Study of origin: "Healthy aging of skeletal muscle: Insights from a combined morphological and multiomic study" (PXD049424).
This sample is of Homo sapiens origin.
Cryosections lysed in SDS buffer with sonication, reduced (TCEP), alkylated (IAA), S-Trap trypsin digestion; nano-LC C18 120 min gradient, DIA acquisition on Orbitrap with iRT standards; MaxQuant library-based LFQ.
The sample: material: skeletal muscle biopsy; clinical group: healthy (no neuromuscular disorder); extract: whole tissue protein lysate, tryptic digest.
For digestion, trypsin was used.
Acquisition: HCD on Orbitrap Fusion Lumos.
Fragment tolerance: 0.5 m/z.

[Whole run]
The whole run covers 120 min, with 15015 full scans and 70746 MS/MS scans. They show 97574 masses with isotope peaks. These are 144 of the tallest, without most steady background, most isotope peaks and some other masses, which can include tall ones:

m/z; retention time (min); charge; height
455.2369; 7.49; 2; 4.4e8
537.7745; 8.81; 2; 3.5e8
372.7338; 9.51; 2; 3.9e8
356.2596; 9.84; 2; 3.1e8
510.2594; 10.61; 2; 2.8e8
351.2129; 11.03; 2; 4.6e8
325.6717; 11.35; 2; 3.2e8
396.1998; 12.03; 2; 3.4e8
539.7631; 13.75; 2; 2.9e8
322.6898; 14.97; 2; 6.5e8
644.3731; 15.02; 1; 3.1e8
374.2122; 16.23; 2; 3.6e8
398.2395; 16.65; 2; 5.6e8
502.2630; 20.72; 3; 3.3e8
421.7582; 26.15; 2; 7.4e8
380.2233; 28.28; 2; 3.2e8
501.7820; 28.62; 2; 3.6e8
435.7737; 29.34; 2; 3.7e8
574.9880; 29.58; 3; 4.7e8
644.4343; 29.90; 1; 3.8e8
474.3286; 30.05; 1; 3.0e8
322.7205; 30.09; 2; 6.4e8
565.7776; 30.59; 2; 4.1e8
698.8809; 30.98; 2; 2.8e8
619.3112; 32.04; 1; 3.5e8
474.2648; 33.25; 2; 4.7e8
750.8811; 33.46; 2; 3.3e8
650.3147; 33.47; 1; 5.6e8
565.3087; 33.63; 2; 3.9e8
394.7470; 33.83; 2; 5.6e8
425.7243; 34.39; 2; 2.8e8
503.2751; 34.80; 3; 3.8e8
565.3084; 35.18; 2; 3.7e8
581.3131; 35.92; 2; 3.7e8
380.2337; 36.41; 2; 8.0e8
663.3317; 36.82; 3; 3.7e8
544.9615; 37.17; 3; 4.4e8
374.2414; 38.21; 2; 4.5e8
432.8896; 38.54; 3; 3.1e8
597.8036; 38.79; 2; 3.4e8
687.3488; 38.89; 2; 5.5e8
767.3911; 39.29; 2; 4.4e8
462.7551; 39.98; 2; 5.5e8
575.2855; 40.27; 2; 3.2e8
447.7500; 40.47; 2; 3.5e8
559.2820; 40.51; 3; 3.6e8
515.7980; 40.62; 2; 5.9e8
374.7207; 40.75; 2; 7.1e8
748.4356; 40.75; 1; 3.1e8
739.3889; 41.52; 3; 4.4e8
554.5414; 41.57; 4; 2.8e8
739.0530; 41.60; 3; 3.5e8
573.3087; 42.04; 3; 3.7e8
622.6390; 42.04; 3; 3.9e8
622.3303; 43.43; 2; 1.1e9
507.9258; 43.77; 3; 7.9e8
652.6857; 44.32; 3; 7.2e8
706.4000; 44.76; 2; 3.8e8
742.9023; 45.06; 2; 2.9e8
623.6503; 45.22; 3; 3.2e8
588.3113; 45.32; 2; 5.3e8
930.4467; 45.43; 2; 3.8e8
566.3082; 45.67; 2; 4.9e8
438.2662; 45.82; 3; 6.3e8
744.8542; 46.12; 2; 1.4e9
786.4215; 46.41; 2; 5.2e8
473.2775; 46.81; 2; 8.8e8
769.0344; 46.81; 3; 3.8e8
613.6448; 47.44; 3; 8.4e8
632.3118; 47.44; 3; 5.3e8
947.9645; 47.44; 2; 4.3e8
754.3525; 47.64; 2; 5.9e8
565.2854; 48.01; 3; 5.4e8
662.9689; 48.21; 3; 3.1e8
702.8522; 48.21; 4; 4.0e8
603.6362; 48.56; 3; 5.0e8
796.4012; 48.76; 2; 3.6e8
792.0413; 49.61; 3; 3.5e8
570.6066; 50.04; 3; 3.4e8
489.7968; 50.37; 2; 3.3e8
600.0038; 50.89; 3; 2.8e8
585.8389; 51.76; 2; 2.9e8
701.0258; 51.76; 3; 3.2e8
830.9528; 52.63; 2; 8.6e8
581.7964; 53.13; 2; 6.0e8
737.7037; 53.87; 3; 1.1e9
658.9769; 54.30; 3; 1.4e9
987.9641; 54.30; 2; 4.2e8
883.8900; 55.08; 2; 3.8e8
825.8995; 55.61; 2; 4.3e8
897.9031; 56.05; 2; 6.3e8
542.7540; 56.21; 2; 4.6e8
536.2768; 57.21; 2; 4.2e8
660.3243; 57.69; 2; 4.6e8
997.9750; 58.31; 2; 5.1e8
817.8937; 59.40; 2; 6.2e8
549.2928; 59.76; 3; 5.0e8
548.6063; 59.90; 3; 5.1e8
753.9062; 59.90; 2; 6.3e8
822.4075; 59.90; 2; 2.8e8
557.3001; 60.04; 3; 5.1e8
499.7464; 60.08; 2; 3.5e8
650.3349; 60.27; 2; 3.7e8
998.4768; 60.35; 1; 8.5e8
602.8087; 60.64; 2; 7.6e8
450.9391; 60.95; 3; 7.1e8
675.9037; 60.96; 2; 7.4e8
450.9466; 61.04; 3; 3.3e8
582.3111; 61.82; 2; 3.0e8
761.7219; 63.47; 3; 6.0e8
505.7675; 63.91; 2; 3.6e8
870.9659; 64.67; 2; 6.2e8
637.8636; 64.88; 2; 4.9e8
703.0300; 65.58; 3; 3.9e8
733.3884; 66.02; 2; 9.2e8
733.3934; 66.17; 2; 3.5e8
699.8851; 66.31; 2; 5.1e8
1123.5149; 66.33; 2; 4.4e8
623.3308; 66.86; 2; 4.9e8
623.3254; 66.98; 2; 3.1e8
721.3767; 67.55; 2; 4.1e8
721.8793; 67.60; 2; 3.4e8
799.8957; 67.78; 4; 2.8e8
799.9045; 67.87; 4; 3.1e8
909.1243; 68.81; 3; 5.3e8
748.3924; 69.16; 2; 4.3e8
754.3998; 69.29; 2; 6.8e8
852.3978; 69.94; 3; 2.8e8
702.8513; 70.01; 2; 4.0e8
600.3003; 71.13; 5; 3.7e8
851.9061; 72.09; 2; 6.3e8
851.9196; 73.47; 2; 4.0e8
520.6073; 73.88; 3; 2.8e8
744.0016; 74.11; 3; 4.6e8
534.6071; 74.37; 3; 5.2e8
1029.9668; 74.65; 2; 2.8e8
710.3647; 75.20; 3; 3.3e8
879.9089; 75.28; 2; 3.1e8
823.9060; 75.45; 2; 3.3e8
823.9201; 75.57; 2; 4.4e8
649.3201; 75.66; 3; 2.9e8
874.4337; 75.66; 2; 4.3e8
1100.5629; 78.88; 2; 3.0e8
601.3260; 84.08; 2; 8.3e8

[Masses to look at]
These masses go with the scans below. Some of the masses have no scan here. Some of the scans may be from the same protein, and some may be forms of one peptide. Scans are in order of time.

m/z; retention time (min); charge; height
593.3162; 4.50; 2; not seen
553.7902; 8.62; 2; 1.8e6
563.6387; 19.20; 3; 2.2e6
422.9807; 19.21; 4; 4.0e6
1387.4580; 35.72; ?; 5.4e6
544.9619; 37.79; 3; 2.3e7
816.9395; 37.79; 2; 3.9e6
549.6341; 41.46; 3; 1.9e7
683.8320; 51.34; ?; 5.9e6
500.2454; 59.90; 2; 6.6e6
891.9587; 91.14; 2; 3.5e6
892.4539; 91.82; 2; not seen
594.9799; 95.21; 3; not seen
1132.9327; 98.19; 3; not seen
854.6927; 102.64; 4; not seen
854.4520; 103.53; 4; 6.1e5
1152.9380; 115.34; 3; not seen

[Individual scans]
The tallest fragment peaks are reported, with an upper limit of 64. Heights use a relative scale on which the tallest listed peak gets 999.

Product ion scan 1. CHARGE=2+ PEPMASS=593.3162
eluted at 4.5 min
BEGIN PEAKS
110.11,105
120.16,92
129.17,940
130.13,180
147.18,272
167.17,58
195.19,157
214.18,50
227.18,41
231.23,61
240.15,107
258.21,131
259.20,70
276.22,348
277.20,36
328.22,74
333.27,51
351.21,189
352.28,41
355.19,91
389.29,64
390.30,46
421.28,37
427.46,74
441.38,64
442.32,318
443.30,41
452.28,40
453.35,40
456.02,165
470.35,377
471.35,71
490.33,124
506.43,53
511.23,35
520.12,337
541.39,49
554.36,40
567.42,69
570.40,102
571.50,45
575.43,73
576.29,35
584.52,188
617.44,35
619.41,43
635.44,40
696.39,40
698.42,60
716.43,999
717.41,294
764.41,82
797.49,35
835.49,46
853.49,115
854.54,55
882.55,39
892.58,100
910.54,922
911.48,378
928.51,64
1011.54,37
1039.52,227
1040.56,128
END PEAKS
Best hit: FKGHPETLEK [0.99]
Annotation: 716.43 y6, 129.17 y1-H2O, 910.54 y8, 911.48 y8 isotope, 470.35 b4, 276.22 y2 or b2, 520.12 y9++, 442.32 a4, 717.41 y6 isotope, 147.18 y1, 1039.52 b9, 584.52 parent-H2O++, 456.02 y8++ or b8++, 258.21 b2-H2O or y2-H2O, 1040.56 b9 isotope, 490.33 y4, 853.49 y7, 110.11 imm H, 892.58 b8-H2O or y8-H2O, 427.46 y7++, 471.35 b4 isotope, 567.42 b5, 389.29 y3, 698.42 y6-H2O, 854.54 y7 isotope, 333.27 b3, 835.49 y7-H2O, 619.41 y5, 453.35 b4-NH3, 696.39 b6, 452.28 b4-H2O, 882.55 a8, 1011.54 a9, 797.49 b7

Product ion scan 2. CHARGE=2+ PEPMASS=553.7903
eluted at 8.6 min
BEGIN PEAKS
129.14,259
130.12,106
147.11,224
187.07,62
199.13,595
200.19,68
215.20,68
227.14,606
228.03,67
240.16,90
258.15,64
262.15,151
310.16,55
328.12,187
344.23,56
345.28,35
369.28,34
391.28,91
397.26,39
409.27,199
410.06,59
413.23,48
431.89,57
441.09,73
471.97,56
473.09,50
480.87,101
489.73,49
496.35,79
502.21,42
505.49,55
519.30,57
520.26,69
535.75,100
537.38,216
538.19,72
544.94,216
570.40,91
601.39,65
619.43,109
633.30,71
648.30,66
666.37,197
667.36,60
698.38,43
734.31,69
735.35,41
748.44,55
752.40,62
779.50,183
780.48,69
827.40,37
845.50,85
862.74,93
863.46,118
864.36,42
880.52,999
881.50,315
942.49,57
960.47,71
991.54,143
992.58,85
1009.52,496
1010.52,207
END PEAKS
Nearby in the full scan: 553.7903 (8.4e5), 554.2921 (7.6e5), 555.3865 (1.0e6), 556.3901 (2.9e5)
Best hit: PETLEKFDK [0.99]
Annotation: 880.52 y7, 227.14 b2, 199.13 a2, 1009.52 y8, 881.50 y7 isotope, 129.14 y1-H2O, 147.11 y1, 544.94 parent-H2O++, 537.38 y4, 1010.52 y8 isotope, 409.27 y3, 666.37 y5, 328.12 b3, 779.50 y6, 262.15 y2, 991.54 y8-H2O, 863.46 y7-NH3, 480.87 b8++, 570.40 b5, 391.28 y3-H2O, 992.58 y8-H2O isotope, 845.50 b7, 538.19 y4 isotope, 960.47 b8, 520.26 y4-NH3, 780.48 y6 isotope, 648.30 y5-H2O, 667.36 y5 isotope, 942.49 b8-H2O, 519.30 y4-H2O, 505.49 y8++, 310.16 b3-H2O, 413.23 a4, 698.38 b6, 864.36 y7-NH3 isotope, 827.40 b7-H2O

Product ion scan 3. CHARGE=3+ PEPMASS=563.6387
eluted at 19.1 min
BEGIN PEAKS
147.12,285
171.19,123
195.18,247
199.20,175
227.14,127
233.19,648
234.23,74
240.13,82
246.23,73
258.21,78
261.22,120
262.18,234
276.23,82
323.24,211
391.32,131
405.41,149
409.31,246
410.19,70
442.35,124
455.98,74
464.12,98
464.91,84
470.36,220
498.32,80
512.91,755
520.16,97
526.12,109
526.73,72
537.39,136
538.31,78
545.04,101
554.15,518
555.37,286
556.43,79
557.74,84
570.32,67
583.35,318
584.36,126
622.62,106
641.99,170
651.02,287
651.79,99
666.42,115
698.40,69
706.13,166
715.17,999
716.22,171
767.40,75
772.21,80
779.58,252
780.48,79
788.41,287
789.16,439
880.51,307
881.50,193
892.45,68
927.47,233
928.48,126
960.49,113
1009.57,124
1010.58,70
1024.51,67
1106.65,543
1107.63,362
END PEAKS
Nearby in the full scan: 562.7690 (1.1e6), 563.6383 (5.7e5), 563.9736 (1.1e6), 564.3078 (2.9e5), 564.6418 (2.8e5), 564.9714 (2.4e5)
Relative to scan 2, this peptide measures about 582.33 Da heavier. Shared peaks include that scan's y1, y2, y3, y4, y5, y7 and y8. Moved by the same mass, divided by the ion's charge: scan 2's b8++ to 772.21 (b13++ here).
Best hit: LFKGHPETLEKFDK [0.99]
Annotation: 715.17 y12++, 233.19 a2, 1106.65 y9, 554.15 y9++, 1107.63 y9 isotope, 583.35 b5, 880.51 y7, 788.41 y13++, 651.02 y11++, 147.12 y1, 779.58 y6 or y13-H2O++, 195.18 b3++, 409.31 y3, 262.18 y2, 881.50 y7 isotope, 641.99 y11-H2O++, 405.41 b7++, 537.39 y4, 391.32 y3-H2O, 584.36 b5 isotope, 1009.57 y8, 261.22 b2, 666.42 y5, 526.12 y13+++, 622.62 y10++, 557.74 parent-H2O+++, 772.21 b13++, 455.98 b8++, 410.19 y3 isotope, 1010.58 y8 isotope, 892.45 b8-H2O

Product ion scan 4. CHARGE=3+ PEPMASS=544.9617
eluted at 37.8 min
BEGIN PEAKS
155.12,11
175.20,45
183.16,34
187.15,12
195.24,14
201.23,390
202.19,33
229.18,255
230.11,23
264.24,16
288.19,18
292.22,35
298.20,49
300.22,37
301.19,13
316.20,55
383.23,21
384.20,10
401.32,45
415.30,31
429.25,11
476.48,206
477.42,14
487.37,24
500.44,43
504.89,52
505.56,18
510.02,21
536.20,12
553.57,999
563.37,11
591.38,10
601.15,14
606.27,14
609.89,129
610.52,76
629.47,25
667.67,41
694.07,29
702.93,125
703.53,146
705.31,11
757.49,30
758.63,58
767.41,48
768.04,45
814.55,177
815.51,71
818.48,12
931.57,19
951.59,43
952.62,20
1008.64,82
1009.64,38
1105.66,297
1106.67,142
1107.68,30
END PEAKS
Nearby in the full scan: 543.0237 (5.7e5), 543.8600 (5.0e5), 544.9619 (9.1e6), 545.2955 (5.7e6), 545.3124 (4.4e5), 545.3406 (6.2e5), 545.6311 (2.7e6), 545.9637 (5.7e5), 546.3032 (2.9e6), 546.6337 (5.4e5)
Best hit: VEADIPGHGQEVLIR [0.99]
Annotation: 553.57 y10++, 201.23 a2, 1105.66 y10, 229.18 b2, 476.48 y8++, 814.55 y7, 1106.67 y10 isotope, 609.89 y11++, 702.93 y13++, 1008.64 y9, 815.51 y7 isotope, 758.63 y14-H2O++, 504.89 y9++, 767.41 y14++, 401.32 y3, 175.20 y1, 500.44 y4, 951.59 y8, 667.67 y12++, 1009.64 y9 isotope, 300.22 b3, 415.30 b4, 757.49 y6, 694.07 y13-H2O++, 629.47 y5, 952.62 y8 isotope

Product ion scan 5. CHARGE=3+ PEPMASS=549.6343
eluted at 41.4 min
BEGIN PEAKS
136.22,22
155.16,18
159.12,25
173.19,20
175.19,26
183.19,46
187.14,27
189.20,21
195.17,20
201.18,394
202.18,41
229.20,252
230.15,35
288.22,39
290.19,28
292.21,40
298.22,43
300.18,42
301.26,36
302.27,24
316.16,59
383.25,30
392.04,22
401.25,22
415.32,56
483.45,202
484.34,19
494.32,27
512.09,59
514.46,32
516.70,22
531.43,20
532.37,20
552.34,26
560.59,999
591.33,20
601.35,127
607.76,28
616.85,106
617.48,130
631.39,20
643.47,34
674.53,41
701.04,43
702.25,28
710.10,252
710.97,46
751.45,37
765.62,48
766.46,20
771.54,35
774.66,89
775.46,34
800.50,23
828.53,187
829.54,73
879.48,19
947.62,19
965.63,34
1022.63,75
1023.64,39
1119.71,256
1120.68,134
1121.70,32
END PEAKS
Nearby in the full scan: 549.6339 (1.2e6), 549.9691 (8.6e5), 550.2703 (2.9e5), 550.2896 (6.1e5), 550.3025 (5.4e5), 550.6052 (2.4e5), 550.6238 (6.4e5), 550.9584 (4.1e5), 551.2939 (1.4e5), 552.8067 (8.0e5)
Against scan 4, this peptide measures about 14.02 Da heavier. Shared peaks include scan 4's b2, b3 and y1. Shifted by that mass, divided by the ion's charge: that scan's y5 to 643.47, y6 to 771.54, y7 to 828.53, y8 to 965.63, y8++ to 483.45.
Best hit: VEADIPGHGQE[+14.0157]VLIR [0.55]; else VEADIPGHGQEVLIR[+14.0157] [0.20]
Localization is not certain.
Annotation (top candidate): 560.59 y10++, 201.18 a2, 1119.71 y10, 229.20 b2, 710.10 y13++, 483.45 y8++, 828.53 y7, 1120.68 y10 isotope, 616.85 y11++, 774.66 y14++, 1022.63 y9, 829.54 y7 isotope, 512.09 y9++, 300.18 b3, 674.53 y12++, 288.22 y2, 1023.64 y9 isotope, 771.54 y6, 643.47 y5, 965.63 y8, 175.19 y1

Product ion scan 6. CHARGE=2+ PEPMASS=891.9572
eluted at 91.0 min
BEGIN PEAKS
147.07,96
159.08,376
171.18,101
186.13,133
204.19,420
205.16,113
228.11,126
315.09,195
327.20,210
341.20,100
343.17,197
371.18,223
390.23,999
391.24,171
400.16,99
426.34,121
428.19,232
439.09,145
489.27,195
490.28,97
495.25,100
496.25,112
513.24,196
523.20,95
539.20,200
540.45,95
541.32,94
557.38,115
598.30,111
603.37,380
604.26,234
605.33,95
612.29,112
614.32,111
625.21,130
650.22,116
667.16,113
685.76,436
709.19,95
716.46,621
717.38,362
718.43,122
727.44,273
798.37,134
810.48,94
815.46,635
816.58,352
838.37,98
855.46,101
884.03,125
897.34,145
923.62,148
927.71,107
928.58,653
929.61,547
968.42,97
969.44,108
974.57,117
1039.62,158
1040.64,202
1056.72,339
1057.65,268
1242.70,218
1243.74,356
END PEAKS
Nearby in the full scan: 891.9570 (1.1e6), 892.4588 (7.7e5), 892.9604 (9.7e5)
Best hit: GLSD[-18.0106]GEWQLVLNVWGK [0.50]; else GLS[-18.0106]DGEWQLVLNVWGK [0.20]; else GLSDGE[-18.0106]WQLVLNVWGK [0.15]
Localization is not certain.
Annotation (top candidate): 390.23 y3, 928.58 y8, 815.46 y7, 716.46 y6, 204.19 y2, 603.37 y5, 159.08 imm W, 717.38 y6 isotope, 816.58 y7 isotope, 1056.72 y9, 727.44 b7, 1057.65 y9 isotope, 1242.70 y10, 327.20 a4, 513.24 a6, 489.27 y4, 391.24 y3 isotope, 186.13 y2-H2O, 171.18 b2, 855.46 b8, 838.37 b8-NH3, 968.42 b9, 147.07 y1, 523.20 b6-H2O

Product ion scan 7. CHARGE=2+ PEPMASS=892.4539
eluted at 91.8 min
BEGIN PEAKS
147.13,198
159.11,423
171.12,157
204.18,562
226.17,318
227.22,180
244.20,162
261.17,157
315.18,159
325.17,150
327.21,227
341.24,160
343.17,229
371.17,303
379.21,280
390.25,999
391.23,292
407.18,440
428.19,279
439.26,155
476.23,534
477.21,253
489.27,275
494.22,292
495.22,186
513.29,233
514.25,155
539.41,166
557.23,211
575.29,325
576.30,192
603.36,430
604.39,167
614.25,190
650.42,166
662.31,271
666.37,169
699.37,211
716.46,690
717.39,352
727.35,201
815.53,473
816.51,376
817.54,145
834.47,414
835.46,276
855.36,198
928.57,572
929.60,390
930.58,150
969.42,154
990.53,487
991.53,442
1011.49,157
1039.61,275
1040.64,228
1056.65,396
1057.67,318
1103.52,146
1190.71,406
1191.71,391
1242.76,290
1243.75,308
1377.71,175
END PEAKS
Best hit: not identified

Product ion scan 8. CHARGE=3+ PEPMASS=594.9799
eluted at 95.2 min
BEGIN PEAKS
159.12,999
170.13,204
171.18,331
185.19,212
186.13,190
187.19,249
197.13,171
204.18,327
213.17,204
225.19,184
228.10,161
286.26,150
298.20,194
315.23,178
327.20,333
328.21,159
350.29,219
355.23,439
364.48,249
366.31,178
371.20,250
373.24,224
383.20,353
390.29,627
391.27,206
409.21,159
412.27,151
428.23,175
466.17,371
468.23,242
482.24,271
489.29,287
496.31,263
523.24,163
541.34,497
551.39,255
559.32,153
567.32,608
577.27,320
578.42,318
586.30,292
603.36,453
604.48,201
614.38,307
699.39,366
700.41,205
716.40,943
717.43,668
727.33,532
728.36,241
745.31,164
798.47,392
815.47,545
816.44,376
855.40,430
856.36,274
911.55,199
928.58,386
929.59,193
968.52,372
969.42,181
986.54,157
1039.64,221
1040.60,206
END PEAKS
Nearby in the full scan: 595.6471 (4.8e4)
Best hit: unknown

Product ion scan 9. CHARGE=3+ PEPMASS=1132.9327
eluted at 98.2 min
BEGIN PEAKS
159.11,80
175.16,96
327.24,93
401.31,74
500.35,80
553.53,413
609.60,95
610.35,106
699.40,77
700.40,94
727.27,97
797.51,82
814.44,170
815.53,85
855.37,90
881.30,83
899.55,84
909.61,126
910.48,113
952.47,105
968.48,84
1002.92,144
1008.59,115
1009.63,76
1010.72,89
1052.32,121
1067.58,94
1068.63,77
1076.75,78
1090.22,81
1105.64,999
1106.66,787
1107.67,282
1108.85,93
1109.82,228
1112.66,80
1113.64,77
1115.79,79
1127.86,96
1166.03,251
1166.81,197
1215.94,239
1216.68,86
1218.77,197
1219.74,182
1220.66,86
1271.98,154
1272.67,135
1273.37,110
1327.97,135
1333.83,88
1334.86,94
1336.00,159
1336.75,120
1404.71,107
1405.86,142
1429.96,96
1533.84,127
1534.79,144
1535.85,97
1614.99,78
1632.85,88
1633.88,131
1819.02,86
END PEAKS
Compared with scan 4, the neutral mass is about 1763.91 Da heavier. Recurring here: that scan's y1, y3, y4, y7, y9, y10 and y10++.
Best hit: GLSD[-18.0106]GEWQLVLNVWGKVEADIPGHGQEVLIR [0.50]; else GLS[-18.0106]DGEWQLVLNVWGKVEADIPGHGQEVLIR [0.20]; else GLSDGE[-18.0106]WQLVLNVWGKVEADIPGHGQEVLIR [0.15]
Localization is not certain.
Annotation (top candidate): 1105.64 y10, 1106.66 y10 isotope, 553.53 y10++, 1166.03 y21++, 1218.77 y11, 1219.74 y11 isotope, 814.44 y7, 1336.00 y24++, 1271.98 y23++, 1002.92 y18++, 1534.79 y14 isotope, 1533.84 y14, 909.61 y17++, 1052.32 y19++, 1008.59 y9, 1404.71 y13, 727.27 b7, 175.16 y1, 1067.58 b10, 327.24 a4, 855.37 b8, 1632.85 y15, 1333.83 y12, 815.53 y7 isotope, 968.48 b9, 881.30 y16++, 797.51 y7-NH3, 1090.22 b20++, 500.35 y4, 159.11 imm W, 1614.99 y15-H2O, 1068.63 b10 isotope, 699.40 a7, 1009.63 y9 isotope, 401.31 y3

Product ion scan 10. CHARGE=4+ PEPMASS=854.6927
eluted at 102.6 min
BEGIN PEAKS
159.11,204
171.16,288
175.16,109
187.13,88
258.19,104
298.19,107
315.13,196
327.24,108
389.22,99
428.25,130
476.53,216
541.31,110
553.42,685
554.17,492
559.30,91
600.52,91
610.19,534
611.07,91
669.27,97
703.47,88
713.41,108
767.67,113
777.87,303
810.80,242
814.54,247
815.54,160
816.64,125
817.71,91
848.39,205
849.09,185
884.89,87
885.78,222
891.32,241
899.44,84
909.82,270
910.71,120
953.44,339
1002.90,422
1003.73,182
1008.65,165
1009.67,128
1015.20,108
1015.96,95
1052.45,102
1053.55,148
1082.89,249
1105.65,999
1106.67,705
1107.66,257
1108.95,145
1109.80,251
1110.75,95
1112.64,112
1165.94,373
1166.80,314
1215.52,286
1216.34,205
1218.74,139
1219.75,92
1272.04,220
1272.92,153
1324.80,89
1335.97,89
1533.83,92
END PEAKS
Best hit: GLSDGEWQLVLNVWGKVEADIPGHGQ[+0.9840]EVLIR [0.55]; else GLSDGEWQLVLN[+0.9840]VWGKVEADIPGHGQEVLIR [0.15]
Localization is not certain.
Annotation (top candidate): 610.19 y11++, 1002.90 y18++, 1165.94 y21++, 953.44 y25+++, 777.87 y21+++, 171.16 b2, 1215.52 y22++, 909.82 y17++, 1109.80 y20++, 1082.89 y29+++, 891.32 y24+++, 1272.04 y23++, 159.11 imm W, 541.31 b6-H2O, 175.16 y1, 258.19 b3, 1052.45 y19++, 669.27 y18+++, 559.30 b6, 703.47 y13++

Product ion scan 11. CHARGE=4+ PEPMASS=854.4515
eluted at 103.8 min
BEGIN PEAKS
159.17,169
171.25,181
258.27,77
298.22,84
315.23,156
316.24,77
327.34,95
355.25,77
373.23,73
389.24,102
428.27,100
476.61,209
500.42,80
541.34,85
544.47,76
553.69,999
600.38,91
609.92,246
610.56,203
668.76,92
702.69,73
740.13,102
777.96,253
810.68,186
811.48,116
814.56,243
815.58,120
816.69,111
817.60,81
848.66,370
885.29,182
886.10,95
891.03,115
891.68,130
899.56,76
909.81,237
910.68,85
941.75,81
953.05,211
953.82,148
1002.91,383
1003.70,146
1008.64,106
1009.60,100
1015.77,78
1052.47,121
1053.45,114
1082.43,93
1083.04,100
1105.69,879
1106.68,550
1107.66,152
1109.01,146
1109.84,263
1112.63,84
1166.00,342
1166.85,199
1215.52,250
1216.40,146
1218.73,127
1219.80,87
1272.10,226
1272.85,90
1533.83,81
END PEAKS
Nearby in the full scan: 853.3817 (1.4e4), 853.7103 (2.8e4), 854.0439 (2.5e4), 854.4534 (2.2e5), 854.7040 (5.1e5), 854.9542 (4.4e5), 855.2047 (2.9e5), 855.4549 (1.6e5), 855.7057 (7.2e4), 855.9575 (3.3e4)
Compared with scan 4, this peptide measures about 1781.91 Da heavier. Recurring here: that scan's y4, y7, y8++, y9, y10, y10++ and y11++.
Best hit: GLSDGEWQLVLNVWGKVEADIPGHGQEVLIR [0.99]
Annotation: 553.69 y10++, 1105.69 y10, 1106.68 y10 isotope, 1002.91 y18++, 1166.00 y21++, 1215.52 y22++, 609.92 y11++, 814.56 y7, 909.81 y17++, 1272.10 y23++, 953.05 y25+++, 476.61 y8++, 810.68 y22+++, 171.25 b2, 159.17 imm W, 315.23 y5++, 1109.01 y20++, 1218.73 y11, 1052.47 y19++, 815.58 y7 isotope, 891.03 y24+++, 1008.64 y9, 740.13 y20+++, 1082.43 y29+++, 1219.80 y11 isotope, 541.34 b6-H2O, 941.75 b17++, 1533.83 y14, 500.42 y4, 258.27 b3, 355.25 b4-H2O, 544.47 y10-H2O++, 373.23 b4

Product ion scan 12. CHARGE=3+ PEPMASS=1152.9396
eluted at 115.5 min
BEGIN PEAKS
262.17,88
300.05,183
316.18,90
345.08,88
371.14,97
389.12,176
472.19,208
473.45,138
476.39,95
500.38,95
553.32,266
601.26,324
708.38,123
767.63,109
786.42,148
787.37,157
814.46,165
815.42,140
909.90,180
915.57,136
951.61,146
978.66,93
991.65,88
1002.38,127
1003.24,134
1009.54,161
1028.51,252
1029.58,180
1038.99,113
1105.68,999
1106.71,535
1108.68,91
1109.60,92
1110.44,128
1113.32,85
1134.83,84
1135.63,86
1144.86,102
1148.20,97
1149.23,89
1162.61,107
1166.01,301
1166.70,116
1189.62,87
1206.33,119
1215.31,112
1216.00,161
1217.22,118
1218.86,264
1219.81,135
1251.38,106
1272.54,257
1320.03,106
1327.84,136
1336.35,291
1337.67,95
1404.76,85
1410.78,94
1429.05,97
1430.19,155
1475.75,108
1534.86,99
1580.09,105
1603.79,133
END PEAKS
Compared with scan 11, this peptide measures about 42.02 Da heavier. Recurring here: scan 11's y4, y7, y8++, y10, y10++, y11, y21++ and y22++. Moved by the same mass: scan 11's b3 to 300.05.
Best hit: [+42.0106]-GLSDGEWQLVLNVWGKVEADIPGHGQEVLIR [0.99]
Annotation: 1105.68 y10, 1106.71 y10 isotope, 601.26 b6, 1166.01 y21++, 553.32 y10++, 1218.86 y11, 1028.51 b9, 472.19 b5, 300.05 b3, 1029.58 b9 isotope, 814.46 y7, 787.37 b7, 951.61 y8, 915.57 b8, 1219.81 y11 isotope, 1206.33 y22-H2O++, 1215.31 y22++, 767.63 y14++, 1429.05 y25++, 500.38 y4, 476.39 y8++, 1337.67 b12-NH3, 1404.76 y13

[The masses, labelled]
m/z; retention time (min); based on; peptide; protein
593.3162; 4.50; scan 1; FKGHPETLEK; MB
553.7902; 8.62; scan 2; PETLEKFDK; MB
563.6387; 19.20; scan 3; LFKGHPETLEKFDK; MB
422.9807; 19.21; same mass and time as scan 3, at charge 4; LFKGHPETLEKFDK; MB
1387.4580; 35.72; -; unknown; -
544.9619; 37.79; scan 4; VEADIPGHGQEVLIR; MB
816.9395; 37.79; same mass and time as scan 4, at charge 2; VEADIPGHGQEVLIR; MB
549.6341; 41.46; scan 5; VEADIPGHGQE[+14.0157]VLIR (uncertain); MB, if the peptide is right
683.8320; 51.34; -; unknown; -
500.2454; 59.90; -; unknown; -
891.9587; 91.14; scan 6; GLSD[-18.0106]GEWQLVLNVWGK (site uncertain); MB
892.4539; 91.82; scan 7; unknown; -
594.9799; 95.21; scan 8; unknown; -
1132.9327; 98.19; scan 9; GLSD[-18.0106]GEWQLVLNVWGKVEADIPGHGQEVLIR (site uncertain); MB
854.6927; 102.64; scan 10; GLSDGEWQLVLNVWGKVEADIPGHGQ[+0.9840]EVLIR (uncertain); MB, if the peptide is right
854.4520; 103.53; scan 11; GLSDGEWQLVLNVWGKVEADIPGHGQEVLIR; MB
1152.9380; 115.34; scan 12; [+42.0106]-GLSDGEWQLVLNVWGKVEADIPGHGQEVLIR; MB

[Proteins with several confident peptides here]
- Scans 1, 2, 3, 4, 6, 9, 11 and 12: 6 peptides of Myoglobin (MB, P02144). These scans cover residues 2-46 of its 154 residues. Scans 5 and 10 may belong here too.